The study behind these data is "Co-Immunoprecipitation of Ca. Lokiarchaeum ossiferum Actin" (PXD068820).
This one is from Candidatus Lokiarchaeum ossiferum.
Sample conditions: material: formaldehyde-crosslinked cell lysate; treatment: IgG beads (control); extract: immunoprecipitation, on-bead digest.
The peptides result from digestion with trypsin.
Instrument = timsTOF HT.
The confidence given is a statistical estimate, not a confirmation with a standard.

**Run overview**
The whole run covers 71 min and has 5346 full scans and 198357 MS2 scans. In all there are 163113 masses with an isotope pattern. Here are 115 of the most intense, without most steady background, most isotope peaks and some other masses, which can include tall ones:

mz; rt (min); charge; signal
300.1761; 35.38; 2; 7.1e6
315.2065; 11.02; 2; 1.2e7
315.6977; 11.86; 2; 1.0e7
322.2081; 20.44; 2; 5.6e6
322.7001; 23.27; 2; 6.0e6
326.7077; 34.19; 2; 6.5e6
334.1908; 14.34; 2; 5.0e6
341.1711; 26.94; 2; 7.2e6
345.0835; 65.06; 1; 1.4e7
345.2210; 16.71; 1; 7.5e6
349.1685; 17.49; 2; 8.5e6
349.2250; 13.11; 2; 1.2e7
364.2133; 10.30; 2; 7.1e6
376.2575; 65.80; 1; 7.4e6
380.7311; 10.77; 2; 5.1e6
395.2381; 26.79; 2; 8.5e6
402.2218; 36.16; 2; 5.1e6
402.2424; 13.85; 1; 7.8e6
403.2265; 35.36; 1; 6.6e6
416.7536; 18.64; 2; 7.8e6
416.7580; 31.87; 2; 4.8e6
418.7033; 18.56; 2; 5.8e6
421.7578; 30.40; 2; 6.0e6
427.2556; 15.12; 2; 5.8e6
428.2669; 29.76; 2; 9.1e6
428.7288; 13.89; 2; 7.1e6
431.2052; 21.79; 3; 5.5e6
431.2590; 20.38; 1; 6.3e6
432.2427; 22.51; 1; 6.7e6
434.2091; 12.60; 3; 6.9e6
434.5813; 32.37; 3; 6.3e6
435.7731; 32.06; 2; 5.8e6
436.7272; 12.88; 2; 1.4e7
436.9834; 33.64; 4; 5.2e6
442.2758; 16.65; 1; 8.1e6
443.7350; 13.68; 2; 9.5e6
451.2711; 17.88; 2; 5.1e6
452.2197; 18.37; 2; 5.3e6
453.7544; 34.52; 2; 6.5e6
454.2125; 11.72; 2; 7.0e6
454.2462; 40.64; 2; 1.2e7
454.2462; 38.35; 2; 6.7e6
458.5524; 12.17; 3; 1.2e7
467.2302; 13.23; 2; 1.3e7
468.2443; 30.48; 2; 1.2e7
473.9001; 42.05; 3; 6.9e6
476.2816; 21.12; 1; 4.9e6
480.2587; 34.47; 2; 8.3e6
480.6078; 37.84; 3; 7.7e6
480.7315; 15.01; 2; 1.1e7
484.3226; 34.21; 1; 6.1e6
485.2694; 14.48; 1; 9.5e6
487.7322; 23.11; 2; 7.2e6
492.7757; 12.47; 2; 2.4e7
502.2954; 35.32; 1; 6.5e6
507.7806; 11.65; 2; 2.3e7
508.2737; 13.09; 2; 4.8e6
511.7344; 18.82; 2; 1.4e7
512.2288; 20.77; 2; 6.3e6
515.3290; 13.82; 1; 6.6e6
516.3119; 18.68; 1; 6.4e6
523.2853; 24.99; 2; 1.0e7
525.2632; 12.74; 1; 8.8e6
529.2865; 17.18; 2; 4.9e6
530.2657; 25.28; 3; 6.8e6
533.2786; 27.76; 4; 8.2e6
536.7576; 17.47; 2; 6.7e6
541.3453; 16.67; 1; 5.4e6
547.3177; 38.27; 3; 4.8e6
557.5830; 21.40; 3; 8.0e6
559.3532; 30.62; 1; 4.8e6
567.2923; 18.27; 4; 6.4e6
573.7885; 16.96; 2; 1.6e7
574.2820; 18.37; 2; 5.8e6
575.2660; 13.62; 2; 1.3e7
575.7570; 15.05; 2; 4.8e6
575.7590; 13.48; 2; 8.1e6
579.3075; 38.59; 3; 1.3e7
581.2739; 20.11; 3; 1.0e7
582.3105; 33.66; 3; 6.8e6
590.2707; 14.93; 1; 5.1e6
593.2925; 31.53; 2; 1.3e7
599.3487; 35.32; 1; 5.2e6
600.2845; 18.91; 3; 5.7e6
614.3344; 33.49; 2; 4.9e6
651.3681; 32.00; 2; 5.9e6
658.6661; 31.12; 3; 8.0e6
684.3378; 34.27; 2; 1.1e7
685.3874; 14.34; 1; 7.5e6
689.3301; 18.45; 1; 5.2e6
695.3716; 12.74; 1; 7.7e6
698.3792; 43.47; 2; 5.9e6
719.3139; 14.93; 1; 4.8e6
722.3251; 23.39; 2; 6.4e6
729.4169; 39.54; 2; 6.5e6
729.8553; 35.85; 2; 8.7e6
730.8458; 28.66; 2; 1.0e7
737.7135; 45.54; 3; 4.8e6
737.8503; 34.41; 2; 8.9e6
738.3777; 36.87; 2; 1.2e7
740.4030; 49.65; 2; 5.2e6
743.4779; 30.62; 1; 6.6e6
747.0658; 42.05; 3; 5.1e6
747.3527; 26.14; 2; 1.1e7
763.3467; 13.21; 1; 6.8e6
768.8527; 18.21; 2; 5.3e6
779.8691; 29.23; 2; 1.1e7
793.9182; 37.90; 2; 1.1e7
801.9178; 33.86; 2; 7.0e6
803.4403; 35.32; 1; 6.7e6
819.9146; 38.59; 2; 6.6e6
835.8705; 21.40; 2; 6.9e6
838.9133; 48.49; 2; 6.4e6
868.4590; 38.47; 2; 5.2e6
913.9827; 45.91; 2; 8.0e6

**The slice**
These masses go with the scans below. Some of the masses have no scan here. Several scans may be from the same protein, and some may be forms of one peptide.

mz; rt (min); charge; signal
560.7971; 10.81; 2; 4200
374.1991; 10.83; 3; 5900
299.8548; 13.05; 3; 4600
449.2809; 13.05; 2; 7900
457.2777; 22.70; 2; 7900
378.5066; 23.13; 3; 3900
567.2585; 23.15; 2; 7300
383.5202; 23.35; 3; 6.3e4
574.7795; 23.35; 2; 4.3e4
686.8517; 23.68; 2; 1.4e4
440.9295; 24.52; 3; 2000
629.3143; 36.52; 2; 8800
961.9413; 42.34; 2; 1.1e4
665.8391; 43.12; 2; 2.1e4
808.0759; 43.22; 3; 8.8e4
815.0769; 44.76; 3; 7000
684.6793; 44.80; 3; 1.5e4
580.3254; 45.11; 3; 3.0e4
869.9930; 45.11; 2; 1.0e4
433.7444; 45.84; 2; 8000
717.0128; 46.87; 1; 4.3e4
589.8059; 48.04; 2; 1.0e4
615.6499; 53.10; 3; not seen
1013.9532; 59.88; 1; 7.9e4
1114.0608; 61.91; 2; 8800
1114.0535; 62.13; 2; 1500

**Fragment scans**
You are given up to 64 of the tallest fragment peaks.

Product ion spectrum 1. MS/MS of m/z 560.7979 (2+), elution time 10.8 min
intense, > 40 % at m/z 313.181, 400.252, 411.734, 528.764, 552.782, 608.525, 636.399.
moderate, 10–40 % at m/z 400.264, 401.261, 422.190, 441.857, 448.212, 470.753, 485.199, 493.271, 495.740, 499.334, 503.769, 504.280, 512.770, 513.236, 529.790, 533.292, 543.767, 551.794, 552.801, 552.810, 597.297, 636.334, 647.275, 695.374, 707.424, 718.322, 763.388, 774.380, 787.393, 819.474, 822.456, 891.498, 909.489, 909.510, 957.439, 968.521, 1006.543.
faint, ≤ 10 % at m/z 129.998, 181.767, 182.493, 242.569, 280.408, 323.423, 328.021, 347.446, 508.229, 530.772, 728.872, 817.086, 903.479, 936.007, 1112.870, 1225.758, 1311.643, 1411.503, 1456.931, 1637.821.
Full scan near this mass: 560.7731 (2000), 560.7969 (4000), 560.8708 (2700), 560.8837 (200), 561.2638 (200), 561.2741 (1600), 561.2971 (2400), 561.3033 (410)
Peptide matches:
1. NPSDAHVRPK, probability 0.98
Source protein: JAB domain-containing protein (NEF87_000056, A0ABY6HMH6)
Identified fragments:
mz,ion
636.399,y5
411.734,y7++
503.769,y9++
400.264,y3
822.456,y7
551.794,parent-H2O++
1006.543,y9
909.489,y8
707.424,y6
485.199,b5
957.439,b9-NH3
499.334,y4

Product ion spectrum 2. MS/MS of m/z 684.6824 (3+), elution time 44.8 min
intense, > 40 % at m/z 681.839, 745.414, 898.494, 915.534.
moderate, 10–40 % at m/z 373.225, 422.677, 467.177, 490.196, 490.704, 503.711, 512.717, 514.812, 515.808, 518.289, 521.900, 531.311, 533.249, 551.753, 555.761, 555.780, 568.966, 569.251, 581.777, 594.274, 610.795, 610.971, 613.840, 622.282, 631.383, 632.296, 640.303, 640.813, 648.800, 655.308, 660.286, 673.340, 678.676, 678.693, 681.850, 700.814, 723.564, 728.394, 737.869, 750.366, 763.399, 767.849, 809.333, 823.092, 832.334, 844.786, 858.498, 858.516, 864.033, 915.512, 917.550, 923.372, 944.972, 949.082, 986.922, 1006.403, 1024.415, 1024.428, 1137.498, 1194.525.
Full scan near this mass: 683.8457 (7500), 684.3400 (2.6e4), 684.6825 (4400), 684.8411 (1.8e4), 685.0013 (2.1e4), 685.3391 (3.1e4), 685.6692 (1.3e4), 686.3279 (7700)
Peptide matches:
1. YKDESGENTLGLNLETIR, probability 0.99
Source protein: pyruvate synthase (NEF87_002419, A0ABY6HRJ8)
Identified fragments:
mz,ion
915.534,y8
745.414,y6
898.494,y8-NH3
512.717,b9++
631.383,y5
678.676,parent-H2O+++
503.711,b9-H2O++
1024.428,b9
1137.498,b10
518.289,y4
728.394,y6-NH3
1006.403,b9-H2O
613.840,y11-NH3++
809.333,b7
858.498,y7
1194.525,b11
569.251,b10++
944.972,y17++
514.812,y9++
923.372,b8

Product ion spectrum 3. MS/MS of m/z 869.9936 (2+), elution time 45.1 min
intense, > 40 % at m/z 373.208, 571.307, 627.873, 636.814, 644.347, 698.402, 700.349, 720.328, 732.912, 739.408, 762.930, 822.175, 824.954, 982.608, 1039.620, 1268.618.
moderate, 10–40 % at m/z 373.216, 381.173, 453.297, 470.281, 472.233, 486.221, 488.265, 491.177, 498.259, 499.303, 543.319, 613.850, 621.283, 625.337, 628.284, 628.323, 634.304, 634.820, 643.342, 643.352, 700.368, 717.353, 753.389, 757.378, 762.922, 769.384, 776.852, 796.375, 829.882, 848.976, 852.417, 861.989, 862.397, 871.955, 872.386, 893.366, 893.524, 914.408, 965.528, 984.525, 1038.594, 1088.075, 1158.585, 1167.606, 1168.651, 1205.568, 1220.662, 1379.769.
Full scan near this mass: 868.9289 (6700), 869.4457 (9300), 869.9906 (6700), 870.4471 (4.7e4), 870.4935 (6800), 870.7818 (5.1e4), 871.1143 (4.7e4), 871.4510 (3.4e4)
Peptide matches:
1. TIEQVEGILIRNPEK, probability 0.99
Source protein: CR-type domain-containing protein (NEF87_000991, A0ABY6HMQ9)
Identified fragments:
mz,ion
698.402,y12++
571.307,b5
700.349,b6
982.608,y8
1039.620,y9
739.408,y6-NH3
373.208,y3
472.233,b4
762.922,y13++
643.352,y5
625.337,y5-H2O
757.378,b7
486.221,internal EQVE
965.528,b9-H2O
1168.651,y10

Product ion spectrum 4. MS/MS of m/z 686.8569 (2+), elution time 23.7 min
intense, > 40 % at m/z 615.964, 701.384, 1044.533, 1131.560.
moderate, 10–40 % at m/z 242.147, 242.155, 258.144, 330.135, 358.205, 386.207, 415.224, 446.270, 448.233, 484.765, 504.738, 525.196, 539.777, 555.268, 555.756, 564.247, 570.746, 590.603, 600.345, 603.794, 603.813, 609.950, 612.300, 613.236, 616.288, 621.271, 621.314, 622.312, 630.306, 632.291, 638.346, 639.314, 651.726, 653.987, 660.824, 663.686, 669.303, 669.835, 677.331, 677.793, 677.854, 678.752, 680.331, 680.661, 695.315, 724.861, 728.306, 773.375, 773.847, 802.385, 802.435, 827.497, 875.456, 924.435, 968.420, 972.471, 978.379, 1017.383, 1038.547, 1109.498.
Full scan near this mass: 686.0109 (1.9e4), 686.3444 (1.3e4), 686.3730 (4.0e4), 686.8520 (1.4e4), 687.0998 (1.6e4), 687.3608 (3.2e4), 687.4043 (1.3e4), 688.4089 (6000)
Peptide matches:
1. LQSGGQTTGPKGEI, probability 0.99
Source protein: Uncharacterized protein (NEF87_004594, A0ABY6HXQ7)
Identified fragments:
mz,ion
1131.560,y12
701.384,y7
1044.533,y11
677.854,parent-H2O++
621.314,b13++
600.345,y6
630.306,y13++
802.435,y8
386.207,b4
242.147,b2
612.300,b13-H2O++
773.375,b8

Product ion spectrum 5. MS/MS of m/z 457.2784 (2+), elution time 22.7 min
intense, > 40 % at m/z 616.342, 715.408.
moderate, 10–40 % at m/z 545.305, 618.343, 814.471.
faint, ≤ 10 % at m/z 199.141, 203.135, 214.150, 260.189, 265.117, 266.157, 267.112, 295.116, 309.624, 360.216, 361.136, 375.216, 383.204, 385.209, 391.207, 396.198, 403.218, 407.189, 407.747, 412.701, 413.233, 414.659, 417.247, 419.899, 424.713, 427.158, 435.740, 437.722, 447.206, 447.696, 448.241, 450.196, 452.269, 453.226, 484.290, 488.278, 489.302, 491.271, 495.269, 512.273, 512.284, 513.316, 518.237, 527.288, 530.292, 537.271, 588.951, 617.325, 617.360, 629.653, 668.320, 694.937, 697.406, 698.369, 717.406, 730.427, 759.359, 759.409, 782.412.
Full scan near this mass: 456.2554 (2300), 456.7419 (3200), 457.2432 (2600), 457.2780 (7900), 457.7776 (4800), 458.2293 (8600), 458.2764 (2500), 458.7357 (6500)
Peptide matches:
1. VVVAGAGGVGK, probability 0.99
Source protein: GTP-binding protein (NEF87_002639, A0ABY6HUX2)
Identified fragments:
mz,ion
715.408,y9
616.342,y8
545.305,y7
814.471,y10
488.278,y6
407.747,y10++
199.141,b2
417.247,y5

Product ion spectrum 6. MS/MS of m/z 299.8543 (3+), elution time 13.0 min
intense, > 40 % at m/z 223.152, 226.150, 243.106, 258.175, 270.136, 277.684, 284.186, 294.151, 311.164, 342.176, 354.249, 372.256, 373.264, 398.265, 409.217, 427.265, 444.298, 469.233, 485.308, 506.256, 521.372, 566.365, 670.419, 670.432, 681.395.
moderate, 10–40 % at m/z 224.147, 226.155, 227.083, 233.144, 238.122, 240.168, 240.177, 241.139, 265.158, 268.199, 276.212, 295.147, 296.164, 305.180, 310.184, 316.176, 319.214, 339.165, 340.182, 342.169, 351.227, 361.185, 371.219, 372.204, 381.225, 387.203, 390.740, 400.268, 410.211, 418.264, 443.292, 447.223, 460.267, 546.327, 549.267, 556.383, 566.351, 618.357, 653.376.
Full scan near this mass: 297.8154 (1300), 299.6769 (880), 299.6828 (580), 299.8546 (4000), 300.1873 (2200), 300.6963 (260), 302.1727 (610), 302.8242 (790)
Peptide matches:
1. VQNIAPKK, probability 0.90
Source protein: CR-type domain-containing protein (NEF87_000991, A0ABY6HMQ9)
Identified fragments:
mz,ion
372.256,y3
670.419,y6
342.176,b3
354.249,y3-H2O
258.175,y2-NH3
443.292,y4
556.383,y5
224.147,y6+++

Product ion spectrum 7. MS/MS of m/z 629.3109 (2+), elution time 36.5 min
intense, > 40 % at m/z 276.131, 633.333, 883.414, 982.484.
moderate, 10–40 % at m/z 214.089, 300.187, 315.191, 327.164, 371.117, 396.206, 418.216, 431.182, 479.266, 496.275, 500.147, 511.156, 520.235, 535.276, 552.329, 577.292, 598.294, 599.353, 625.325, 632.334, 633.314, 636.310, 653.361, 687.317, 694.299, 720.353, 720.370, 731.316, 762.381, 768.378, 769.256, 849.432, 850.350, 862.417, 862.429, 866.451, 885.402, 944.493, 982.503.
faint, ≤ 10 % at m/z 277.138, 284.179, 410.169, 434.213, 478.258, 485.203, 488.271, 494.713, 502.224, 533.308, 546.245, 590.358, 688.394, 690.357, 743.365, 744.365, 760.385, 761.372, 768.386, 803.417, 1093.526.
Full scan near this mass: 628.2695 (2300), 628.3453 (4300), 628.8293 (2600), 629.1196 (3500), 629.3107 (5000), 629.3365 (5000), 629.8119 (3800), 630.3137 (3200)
Peptide matches:
1. FQVYSIGSDNK, probability 0.99
Source protein: CR-type domain-containing protein (NEF87_000991, A0ABY6HMQ9)
Identified fragments:
mz,ion
982.484,y9
883.414,y8
276.131,b2
720.353,y7
520.235,y5
720.370,b6-H2O
633.314,y6
1093.526,y10-NH3
502.224,y5-H2O

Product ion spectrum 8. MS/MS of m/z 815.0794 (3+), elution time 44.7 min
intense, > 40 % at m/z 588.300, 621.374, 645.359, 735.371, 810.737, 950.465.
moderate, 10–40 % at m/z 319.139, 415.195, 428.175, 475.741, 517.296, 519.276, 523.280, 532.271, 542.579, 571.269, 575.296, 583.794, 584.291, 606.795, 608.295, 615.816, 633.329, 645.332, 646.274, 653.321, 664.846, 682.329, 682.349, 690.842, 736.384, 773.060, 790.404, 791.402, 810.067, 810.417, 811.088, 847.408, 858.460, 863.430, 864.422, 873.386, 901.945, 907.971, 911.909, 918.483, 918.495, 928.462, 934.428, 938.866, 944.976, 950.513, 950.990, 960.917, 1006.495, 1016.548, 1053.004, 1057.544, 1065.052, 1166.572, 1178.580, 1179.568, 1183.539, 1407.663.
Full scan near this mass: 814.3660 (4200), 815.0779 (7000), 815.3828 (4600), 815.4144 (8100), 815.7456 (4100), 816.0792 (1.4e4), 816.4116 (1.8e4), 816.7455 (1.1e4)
Peptide matches:
1. HGTVLINTNSEVDLSQFPENTK, probability 0.90
Source protein: pyruvate synthase (NEF87_002419, A0ABY6HRJ8)
Identified fragments:
mz,ion
588.300,y5
950.465,y8
735.371,y6
621.374,b6
1166.572,b11
584.291,b11++ M+1
1178.580,y10
519.276,b10++
863.430,y7
583.794,b11++
532.271,y9++
682.329,b13-NH3++
950.513,b9
633.329,b12++
928.462,b17++
571.269,y5-NH3
690.842,b13++
475.741,y8++
911.909,y16++

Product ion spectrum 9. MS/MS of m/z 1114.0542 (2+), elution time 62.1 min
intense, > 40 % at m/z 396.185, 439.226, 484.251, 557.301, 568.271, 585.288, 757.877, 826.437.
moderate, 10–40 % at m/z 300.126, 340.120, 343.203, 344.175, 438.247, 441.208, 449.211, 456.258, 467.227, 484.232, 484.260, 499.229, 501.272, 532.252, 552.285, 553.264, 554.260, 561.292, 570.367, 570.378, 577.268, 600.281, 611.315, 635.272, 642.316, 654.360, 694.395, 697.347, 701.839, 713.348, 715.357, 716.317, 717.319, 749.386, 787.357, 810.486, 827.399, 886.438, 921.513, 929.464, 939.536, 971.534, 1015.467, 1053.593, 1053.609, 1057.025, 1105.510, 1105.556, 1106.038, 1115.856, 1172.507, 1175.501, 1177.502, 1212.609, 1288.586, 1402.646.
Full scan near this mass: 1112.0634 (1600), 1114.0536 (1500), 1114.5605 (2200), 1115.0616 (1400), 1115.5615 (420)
Peptide matches:
1. GGQGAITGALLLC[+57.0215]EVAYADGYK, probability 0.99
Source protein: pyruvate synthase (NEF87_002419, A0ABY6HRJ8)
Identified fragments:
mz,ion
826.437,b10
484.251,b6
568.271,b7-NH3
585.288,b7
757.877,y13++
557.301,a7
300.126,b4
1057.025,y20++
553.264,y5
642.316,b8
787.357,y7
1288.586,y11
467.227,b6-NH3
716.317,y6
939.536,b11
713.348,b9
1175.501,y10
1015.467,y9
886.438,y8
1105.556,parent-NH3++
921.513,b11-H2O

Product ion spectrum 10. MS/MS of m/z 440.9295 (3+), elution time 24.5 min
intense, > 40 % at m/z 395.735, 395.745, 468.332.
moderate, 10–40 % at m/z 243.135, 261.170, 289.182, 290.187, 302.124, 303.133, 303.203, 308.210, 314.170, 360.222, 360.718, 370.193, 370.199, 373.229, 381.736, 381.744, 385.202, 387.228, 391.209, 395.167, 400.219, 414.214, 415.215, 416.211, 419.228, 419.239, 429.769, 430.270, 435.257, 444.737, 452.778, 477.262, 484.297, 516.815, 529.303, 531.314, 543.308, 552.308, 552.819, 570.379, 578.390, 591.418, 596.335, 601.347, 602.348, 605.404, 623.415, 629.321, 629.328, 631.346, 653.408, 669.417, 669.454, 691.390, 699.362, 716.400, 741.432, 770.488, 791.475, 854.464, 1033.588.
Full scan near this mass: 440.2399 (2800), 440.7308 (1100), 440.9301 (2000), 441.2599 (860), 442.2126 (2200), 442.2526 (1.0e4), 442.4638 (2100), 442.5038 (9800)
Peptide matches:
1. IRVVHNALEAAK, probability 0.90
Source protein: Ornithine carbamoyltransferase (NEF87_004675, A0ABY6HXZ8)
Identified fragments:
mz,ion
468.332,b4
395.735,b7++
602.348,y6
435.257,parent-NH3+++
543.308,b10-H2O++
400.219,y4-H2O
314.170,internal ALE
387.228,b7-NH3++
531.314,y5
716.400,y7
303.203,b5++
360.222,b6++
699.362,y7-NH3
289.182,y3
1033.588,y10-H2O

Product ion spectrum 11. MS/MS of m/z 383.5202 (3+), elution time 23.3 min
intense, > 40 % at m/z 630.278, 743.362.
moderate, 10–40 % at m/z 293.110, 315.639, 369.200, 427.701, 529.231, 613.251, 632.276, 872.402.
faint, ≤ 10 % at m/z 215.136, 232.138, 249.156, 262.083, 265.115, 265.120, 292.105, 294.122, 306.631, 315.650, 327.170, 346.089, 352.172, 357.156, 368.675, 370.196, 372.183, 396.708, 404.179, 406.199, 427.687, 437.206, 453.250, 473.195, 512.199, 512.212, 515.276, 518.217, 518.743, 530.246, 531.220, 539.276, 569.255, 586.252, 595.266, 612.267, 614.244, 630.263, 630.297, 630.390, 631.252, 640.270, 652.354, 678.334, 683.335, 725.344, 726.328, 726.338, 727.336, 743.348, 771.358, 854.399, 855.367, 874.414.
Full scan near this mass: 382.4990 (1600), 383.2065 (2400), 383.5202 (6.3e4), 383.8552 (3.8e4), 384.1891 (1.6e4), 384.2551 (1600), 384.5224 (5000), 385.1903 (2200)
Peptide matches:
1. IYEITC[+57.0215]HGR, probability 0.99
Source protein: pyruvate synthase (NEF87_002419, A0ABY6HRJ8)
Identified fragments:
mz,ion
630.278,y5
743.362,y6
529.231,y4
872.402,y7
369.200,y3
613.251,y5-NH3
427.701,y7-H2O++
315.639,y5++
372.183,y6++
265.120,y4++
854.399,y7-H2O
232.138,y2
249.156,a2
612.267,y5-H2O
726.338,y6-NH3
512.199,y4-NH3
352.172,y3-NH3
725.344,y6-H2O
406.199,b3
855.367,y7-NH3

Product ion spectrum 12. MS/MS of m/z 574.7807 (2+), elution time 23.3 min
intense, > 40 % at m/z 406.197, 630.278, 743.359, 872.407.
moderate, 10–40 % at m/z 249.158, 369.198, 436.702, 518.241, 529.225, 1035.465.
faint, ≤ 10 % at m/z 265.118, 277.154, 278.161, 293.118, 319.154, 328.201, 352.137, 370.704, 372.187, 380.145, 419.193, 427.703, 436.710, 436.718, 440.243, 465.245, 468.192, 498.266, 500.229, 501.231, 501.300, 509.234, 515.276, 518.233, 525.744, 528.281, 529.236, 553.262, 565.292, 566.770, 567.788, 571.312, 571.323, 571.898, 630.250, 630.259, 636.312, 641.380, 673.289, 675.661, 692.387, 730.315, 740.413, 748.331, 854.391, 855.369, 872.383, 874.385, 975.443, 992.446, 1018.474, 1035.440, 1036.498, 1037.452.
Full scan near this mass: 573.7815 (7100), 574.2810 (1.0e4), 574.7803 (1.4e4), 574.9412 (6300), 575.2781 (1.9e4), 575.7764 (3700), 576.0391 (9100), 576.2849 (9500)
Same neutral mass as scan 11, at another charge and at about the same time. Shared peaks include scan 11's b3, y3, y4, y4++, y5, y6, y6++ and y7.
Peptide matches:
1. IYEITC[+57.0215]HGR, probability 0.99
Source protein: pyruvate synthase (NEF87_002419, A0ABY6HRJ8)
Identified fragments:
mz,ion
872.407,y7
630.278,y5
743.359,y6
406.197,b3
518.241,y8++
1035.465,y8
529.225,y4
249.158,a2
436.702,y7++
369.198,y3
277.154,b2
855.369,y7-NH3
854.391,y7-H2O
265.118,y4++
427.703,y7-H2O++
372.187,y6++
509.234,y8-H2O++

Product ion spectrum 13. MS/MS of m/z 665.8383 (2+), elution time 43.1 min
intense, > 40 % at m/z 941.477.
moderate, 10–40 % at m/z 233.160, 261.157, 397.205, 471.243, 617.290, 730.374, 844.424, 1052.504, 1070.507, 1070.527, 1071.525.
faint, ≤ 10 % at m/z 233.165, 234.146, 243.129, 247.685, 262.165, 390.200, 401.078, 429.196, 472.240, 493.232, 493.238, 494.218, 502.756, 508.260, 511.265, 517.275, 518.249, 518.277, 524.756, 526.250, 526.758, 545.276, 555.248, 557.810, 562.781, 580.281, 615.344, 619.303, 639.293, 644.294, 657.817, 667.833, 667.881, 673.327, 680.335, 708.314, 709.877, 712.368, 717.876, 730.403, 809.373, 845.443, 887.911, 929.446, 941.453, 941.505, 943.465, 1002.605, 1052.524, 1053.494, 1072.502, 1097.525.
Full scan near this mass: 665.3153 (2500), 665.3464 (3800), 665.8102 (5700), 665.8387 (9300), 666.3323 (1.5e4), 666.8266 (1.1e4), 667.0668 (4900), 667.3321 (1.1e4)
Peptide matches:
1. FIEPNLGYYSK, probability 0.99
Source protein: CR-type domain-containing protein (NEF87_000991, A0ABY6HMQ9)
Identified fragments:
mz,ion
941.477,y8
617.290,y5
1070.507,y9
471.243,y8++
397.205,y3
1052.504,y9-H2O
730.374,y6
261.157,b2
844.424,y7
390.200,b3
712.368,y6-H2O
233.165,a2
1053.494,y9-NH3
526.758,y9-H2O++
234.146,y2
1097.525,b9

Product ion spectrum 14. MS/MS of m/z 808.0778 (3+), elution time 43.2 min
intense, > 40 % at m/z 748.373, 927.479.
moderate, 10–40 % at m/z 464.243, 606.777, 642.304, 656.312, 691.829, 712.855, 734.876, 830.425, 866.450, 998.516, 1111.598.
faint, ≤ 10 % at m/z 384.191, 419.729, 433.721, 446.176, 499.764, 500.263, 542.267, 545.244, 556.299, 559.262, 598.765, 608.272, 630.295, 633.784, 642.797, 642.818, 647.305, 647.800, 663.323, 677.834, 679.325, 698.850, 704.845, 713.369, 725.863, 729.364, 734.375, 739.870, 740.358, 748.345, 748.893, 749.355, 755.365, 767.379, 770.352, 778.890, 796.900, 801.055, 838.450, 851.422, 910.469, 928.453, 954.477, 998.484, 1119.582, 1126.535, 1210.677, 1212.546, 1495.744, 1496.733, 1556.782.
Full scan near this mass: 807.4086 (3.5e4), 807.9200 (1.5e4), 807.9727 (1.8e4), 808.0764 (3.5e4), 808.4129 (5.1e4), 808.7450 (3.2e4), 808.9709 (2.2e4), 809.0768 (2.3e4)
Peptide matches: none found

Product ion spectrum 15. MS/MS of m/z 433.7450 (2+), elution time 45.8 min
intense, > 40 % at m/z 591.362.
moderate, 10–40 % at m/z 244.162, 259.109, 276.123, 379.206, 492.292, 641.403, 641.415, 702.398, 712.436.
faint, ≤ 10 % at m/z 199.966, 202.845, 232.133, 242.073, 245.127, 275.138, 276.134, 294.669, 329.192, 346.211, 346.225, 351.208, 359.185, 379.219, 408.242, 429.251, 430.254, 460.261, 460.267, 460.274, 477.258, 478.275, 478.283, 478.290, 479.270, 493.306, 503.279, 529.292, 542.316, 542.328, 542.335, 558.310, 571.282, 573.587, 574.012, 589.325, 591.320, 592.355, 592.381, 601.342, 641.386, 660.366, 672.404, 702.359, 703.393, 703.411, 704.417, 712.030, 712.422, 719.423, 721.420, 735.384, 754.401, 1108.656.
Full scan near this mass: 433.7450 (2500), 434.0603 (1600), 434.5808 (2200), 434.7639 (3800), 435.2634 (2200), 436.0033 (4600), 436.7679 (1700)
Peptide matches:
1. FQVFGRI, probability 0.95
Source protein: CR-type domain-containing protein (NEF87_000991, A0ABY6HMQ9)
Identified fragments:
mz,ion
591.362,y5
492.292,y4
702.398,y6-NH3
259.109,b2-NH3
276.134,b2
719.423,y6
735.384,b6
460.267,internal VFGR

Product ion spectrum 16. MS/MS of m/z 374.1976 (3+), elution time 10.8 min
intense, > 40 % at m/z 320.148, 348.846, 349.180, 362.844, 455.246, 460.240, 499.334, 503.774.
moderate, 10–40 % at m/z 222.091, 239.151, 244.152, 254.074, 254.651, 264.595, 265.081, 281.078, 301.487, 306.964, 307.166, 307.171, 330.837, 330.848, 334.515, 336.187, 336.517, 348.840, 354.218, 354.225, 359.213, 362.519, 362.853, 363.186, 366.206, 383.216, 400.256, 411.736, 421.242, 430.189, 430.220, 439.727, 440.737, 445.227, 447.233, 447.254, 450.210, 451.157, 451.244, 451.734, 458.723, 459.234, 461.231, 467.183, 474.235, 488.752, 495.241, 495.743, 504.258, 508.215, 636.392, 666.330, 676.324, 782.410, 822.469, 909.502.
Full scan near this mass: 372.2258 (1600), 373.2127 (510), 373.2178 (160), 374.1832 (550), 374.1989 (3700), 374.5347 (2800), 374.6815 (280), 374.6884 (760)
Same neutral mass as scan 1, in a different charge state and at about the same time. Shared peaks include that scan's y4, y5, y7, y7++, y8 and y9++.
Peptide matches:
1. NPSDAHVRPK, probability 0.98
Source protein: JAB domain-containing protein (NEF87_000056, A0ABY6HMH6)
Identified fragments:
mz,ion
455.246,y8++
503.774,y9++
499.334,y4
411.736,y7++
336.187,y9+++
636.392,y5
354.218,y6++
909.502,y8
508.215,internal PSDAH
467.183,b5-H2O
430.220,b8-H2O++
822.469,y7

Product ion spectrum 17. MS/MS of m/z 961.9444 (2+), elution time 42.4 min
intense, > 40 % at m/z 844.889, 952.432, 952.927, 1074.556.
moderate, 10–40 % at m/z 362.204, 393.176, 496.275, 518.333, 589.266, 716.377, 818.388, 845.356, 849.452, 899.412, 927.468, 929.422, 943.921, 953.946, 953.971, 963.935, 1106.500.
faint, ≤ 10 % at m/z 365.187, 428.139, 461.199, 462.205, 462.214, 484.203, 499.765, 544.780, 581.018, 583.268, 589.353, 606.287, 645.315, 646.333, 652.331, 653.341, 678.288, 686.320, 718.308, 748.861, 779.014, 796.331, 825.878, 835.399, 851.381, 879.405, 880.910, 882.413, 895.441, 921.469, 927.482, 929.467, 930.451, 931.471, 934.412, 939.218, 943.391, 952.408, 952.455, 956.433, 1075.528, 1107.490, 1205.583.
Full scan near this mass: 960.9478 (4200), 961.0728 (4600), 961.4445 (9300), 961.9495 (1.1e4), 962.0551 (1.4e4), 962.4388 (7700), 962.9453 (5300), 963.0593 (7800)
Peptide matches:
1. YAPEQEVIDEC[+57.0215]EEIAK, probability 0.90
Source protein: Ornithine carbamoyltransferase (NEF87_004675, A0ABY6HXZ8)
Identified fragments:
mz,ion
844.889,y14++
952.927,parent-H2O++
1106.500,y9
589.266,b5
484.203,internal PEQE
930.451,b8
718.308,b6
1205.583,y10
461.199,b4

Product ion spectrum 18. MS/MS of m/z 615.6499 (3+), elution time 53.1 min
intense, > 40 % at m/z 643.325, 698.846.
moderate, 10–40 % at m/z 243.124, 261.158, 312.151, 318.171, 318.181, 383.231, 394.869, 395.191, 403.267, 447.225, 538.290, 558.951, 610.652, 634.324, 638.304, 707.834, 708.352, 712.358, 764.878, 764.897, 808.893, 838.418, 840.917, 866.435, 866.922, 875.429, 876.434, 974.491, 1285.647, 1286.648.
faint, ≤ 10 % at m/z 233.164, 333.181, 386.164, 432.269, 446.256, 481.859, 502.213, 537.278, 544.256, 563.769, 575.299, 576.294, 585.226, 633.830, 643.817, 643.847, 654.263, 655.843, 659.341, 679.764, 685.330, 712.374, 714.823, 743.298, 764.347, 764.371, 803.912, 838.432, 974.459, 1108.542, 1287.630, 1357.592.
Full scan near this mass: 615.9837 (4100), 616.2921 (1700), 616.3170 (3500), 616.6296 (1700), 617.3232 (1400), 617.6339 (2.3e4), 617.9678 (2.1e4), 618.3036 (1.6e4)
Peptide matches:
1. LGFLEPDVVYHEALDK, probability 0.99
Source protein: Glutamate mutase sigma subunit (NEF87_002586, A0ABY6HS12)
Identified fragments:
mz,ion
643.325,y11++
698.846,y12-H2O++
318.181,b3
712.358,y6
1286.648,y11 M+1
558.951,y14+++
974.491,y8
707.834,y12++
447.225,internal GFLE
1285.647,y11
875.429,y7
866.435,y15++
634.324,y11-H2O++
840.917,b15-H2O++
537.278,y9++
446.256,y4
575.299,y5

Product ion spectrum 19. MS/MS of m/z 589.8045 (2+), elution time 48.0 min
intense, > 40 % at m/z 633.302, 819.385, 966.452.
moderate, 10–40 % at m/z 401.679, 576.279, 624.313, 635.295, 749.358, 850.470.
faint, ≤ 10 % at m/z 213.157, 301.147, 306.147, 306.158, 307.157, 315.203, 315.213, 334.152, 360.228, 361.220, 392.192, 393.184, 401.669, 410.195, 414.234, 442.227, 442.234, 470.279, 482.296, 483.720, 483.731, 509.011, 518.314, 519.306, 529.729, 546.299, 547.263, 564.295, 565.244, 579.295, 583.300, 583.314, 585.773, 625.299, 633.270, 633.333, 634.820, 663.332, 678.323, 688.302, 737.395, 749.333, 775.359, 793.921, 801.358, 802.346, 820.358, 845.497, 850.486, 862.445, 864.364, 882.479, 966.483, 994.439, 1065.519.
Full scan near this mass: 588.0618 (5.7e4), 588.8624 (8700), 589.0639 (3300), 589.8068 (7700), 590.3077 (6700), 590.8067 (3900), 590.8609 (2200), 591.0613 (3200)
Peptide matches:
1. IVFWGPSMGGK, probability 0.99
Source protein: Uncharacterized protein (NEF87_004594, A0ABY6HXQ7)
Identified fragments:
mz,ion
633.302,y7
966.452,y9
819.385,y8
576.279,y6
401.679,y8-NH3++
410.195,y8++
1065.519,y10
213.157,b2
483.731,y9++
334.152,internal FW
801.358,y8-H2O
392.192,y4
306.158,internal FW-CO
360.228,b3
518.314,a4
546.299,b4
802.346,y8-NH3

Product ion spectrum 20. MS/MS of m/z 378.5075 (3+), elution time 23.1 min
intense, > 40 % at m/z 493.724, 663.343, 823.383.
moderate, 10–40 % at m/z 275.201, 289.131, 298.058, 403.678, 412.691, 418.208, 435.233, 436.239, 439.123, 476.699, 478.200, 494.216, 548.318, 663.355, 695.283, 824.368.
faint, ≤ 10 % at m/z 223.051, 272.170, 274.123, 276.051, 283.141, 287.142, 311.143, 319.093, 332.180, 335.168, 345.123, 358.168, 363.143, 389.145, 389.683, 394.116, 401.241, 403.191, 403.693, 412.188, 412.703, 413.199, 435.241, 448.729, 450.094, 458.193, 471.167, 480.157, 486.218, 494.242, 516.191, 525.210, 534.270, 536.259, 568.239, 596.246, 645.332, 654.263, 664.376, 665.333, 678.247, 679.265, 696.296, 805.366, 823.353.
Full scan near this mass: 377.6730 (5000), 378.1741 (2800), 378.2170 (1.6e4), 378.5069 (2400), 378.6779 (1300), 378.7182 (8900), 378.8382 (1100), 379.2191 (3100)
Peptide matches:
1. FYC[+57.0215]DIC[+57.0215]KK, probability 0.99
Source protein: Uncharacterized protein (NEF87_003476, A0ABY6HX84)
Identified fragments:
mz,ion
493.724,y7++
823.383,y6
403.678,y6-NH3++
548.318,y4
663.355,y5
494.216,b7++
418.208,y3-NH3
412.188,y6++
283.141,a2
332.180,y5++
645.332,y5-H2O
435.241,y3
471.167,b3
311.143,b2
805.366,y6-H2O
403.191,y6-H2O++
274.123,internal IC[+57.0215]

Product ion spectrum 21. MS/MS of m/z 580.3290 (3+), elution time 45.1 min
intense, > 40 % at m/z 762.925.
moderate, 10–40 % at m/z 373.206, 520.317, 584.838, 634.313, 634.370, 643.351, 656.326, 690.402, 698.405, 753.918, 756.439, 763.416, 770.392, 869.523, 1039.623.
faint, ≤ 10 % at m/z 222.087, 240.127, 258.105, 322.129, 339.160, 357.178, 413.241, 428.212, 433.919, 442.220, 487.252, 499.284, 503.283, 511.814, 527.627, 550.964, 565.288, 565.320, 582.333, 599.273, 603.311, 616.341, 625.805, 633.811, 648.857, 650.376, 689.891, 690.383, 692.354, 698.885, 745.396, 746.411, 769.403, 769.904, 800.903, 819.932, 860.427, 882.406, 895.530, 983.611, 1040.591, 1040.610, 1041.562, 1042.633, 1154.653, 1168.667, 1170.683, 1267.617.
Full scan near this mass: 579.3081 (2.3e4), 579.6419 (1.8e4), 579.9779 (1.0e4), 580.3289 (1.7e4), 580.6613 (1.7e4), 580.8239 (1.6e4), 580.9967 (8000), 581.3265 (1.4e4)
Same neutral mass as scan 3, in a different charge state and at about the same time. Recurring here: that scan's y3, y5, y9, y10, y12++ and y13++.
Peptide matches:
1. TIEQVEGILIRNPEK, probability 0.99
Source protein: CR-type domain-containing protein (NEF87_000991, A0ABY6HMQ9)
Identified fragments:
mz,ion
762.925,y13++
753.918,y13-H2O++
698.405,y12++
869.523,y7
634.370,y11++
584.838,y10++
520.317,y9++
643.351,y5
756.439,y6
373.206,y3
1039.623,y9
1168.667,y10
689.891,y12-NH3++
357.178,internal EQV
413.241,internal EGIL
487.252,y4

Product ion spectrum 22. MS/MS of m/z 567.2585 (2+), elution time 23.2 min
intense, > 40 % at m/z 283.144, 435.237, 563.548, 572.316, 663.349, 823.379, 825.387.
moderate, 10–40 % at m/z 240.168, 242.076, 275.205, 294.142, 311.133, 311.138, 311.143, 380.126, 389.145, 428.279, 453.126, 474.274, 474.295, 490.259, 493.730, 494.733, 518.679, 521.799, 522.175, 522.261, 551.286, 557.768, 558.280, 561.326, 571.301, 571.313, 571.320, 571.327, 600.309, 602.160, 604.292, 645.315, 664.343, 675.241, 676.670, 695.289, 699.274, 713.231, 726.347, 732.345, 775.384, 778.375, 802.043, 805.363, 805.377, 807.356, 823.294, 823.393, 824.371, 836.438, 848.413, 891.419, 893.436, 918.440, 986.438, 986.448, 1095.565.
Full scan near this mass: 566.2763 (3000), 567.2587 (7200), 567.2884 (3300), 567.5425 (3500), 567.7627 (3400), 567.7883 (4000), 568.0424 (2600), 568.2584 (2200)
Same neutral mass as scan 20, at another charge and at about the same time. Shared peaks include that scan's b2, y3, y5, y6 and y7++.
Peptide matches:
1. FYC[+57.0215]DIC[+57.0215]KK, probability 0.95
Source protein: Uncharacterized protein (NEF87_003476, A0ABY6HX84)
Identified fragments:
mz,ion
435.237,y3
823.379,y6
283.144,a2
663.349,y5
389.145,internal C[+57.0215]DI
986.448,y7
275.205,y2
699.274,b5
805.363,y6-H2O
493.730,y7++
311.138,b2

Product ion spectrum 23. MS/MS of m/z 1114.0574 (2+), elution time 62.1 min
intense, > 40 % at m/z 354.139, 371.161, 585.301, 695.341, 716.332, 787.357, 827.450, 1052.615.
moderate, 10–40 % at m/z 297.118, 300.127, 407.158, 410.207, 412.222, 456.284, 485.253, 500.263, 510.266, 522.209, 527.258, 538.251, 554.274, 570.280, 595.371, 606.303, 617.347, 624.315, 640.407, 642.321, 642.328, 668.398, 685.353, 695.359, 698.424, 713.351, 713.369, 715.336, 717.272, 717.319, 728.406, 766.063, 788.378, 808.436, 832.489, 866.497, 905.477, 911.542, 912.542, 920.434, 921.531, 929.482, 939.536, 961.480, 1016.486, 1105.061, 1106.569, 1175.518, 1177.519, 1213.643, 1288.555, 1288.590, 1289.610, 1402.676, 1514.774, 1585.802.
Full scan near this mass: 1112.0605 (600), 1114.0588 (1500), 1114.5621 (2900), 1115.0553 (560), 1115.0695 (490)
The same precursor as scan 9 and at about the same time. The peaks in common include that scan's b7, b8, b9, b11, y6, y7, y10 and y11.
Peptide matches:
1. GGQGAITGALLLC[+57.0215]EVAYADGYK, probability 0.90
Source protein: pyruvate synthase (NEF87_002419, A0ABY6HRJ8)
Identified fragments:
mz,ion
585.301,b7
787.357,y7
716.332,y6
695.341,b9-H2O
371.161,b5
354.139,b5-NH3
1052.615,b12
713.351,b9
300.127,b4
1175.518,y10
1288.590,y11
1105.061,parent-H2O++
939.536,b11
407.158,internal YADG
642.321,b8
624.315,b8-H2O
921.531,b11-H2O
1585.802,y14
808.436,b10-H2O
1514.774,y13

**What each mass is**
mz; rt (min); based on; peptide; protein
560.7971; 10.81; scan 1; NPSDAHVRPK; JAB domain-containing protein (A0ABY6HMH6)
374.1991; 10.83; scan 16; NPSDAHVRPK; JAB domain-containing protein (A0ABY6HMH6)
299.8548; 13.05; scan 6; VQNIAPKK; CR-type domain-containing protein (A0ABY6HMQ9)
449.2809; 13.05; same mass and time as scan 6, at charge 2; VQNIAPKK; CR-type domain-containing protein (A0ABY6HMQ9)
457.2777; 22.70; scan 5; VVVAGAGGVGK; GTP-binding protein (A0ABY6HUX2)
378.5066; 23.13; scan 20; FYC[+57.0215]DIC[+57.0215]KK; Uncharacterized protein (A0ABY6HX84)
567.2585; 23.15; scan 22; FYC[+57.0215]DIC[+57.0215]KK; Uncharacterized protein (A0ABY6HX84)
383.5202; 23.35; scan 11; IYEITC[+57.0215]HGR; pyruvate synthase (A0ABY6HRJ8)
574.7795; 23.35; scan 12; IYEITC[+57.0215]HGR; pyruvate synthase (A0ABY6HRJ8)
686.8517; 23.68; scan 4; LQSGGQTTGPKGEI; Uncharacterized protein (A0ABY6HXQ7)
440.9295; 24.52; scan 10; IRVVHNALEAAK; Ornithine carbamoyltransferase (A0ABY6HXZ8)
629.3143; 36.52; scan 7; FQVYSIGSDNK; CR-type domain-containing protein (A0ABY6HMQ9)
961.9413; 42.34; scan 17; YAPEQEVIDEC[+57.0215]EEIAK; Ornithine carbamoyltransferase (A0ABY6HXZ8)
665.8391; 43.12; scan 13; FIEPNLGYYSK; CR-type domain-containing protein (A0ABY6HMQ9)
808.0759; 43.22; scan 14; not assigned; -
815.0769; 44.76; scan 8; HGTVLINTNSEVDLSQFPENTK; pyruvate synthase (A0ABY6HRJ8)
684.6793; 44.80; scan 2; YKDESGENTLGLNLETIR; pyruvate synthase (A0ABY6HRJ8)
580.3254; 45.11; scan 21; TIEQVEGILIRNPEK; CR-type domain-containing protein (A0ABY6HMQ9)
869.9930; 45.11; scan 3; TIEQVEGILIRNPEK; CR-type domain-containing protein (A0ABY6HMQ9)
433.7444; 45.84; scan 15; FQVFGRI; CR-type domain-containing protein (A0ABY6HMQ9)
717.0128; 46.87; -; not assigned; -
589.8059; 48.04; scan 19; IVFWGPSMGGK; Uncharacterized protein (A0ABY6HXQ7)
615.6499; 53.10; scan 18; LGFLEPDVVYHEALDK; Glutamate mutase sigma subunit (A0ABY6HS12)
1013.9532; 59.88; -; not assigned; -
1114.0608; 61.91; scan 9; GGQGAITGALLLC[+57.0215]EVAYADGYK; pyruvate synthase (A0ABY6HRJ8)
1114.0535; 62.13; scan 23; GGQGAITGALLLC[+57.0215]EVAYADGYK; pyruvate synthase (A0ABY6HRJ8)

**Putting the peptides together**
- Scans 2, 8, 9, 11, 12 and 23: 4 peptides of pyruvate synthase (NEF87_002419, A0ABY6HRJ8). These scans cover residues 34-64, 124-145 and 181-198 of its 227 residues.
- Scans 3, 6, 7, 13, 15 and 21: 5 peptides of CR-type domain-containing protein (NEF87_000991, A0ABY6HMQ9). These scans cover residues 69-76, 263-277, 283-293 and 339-356 of its 356 residues.
- Scans 4 and 19: 2 peptides of Uncharacterized protein (NEF87_004594, A0ABY6HXQ7). These scans cover residues 15-25 and 196-209 of its 209 residues.
- Scans 10 and 17: 2 peptides of Ornithine carbamoyltransferase (NEF87_004675, A0ABY6HXZ8). These scans cover residues 189-204 and 210-221 of its 314 residues.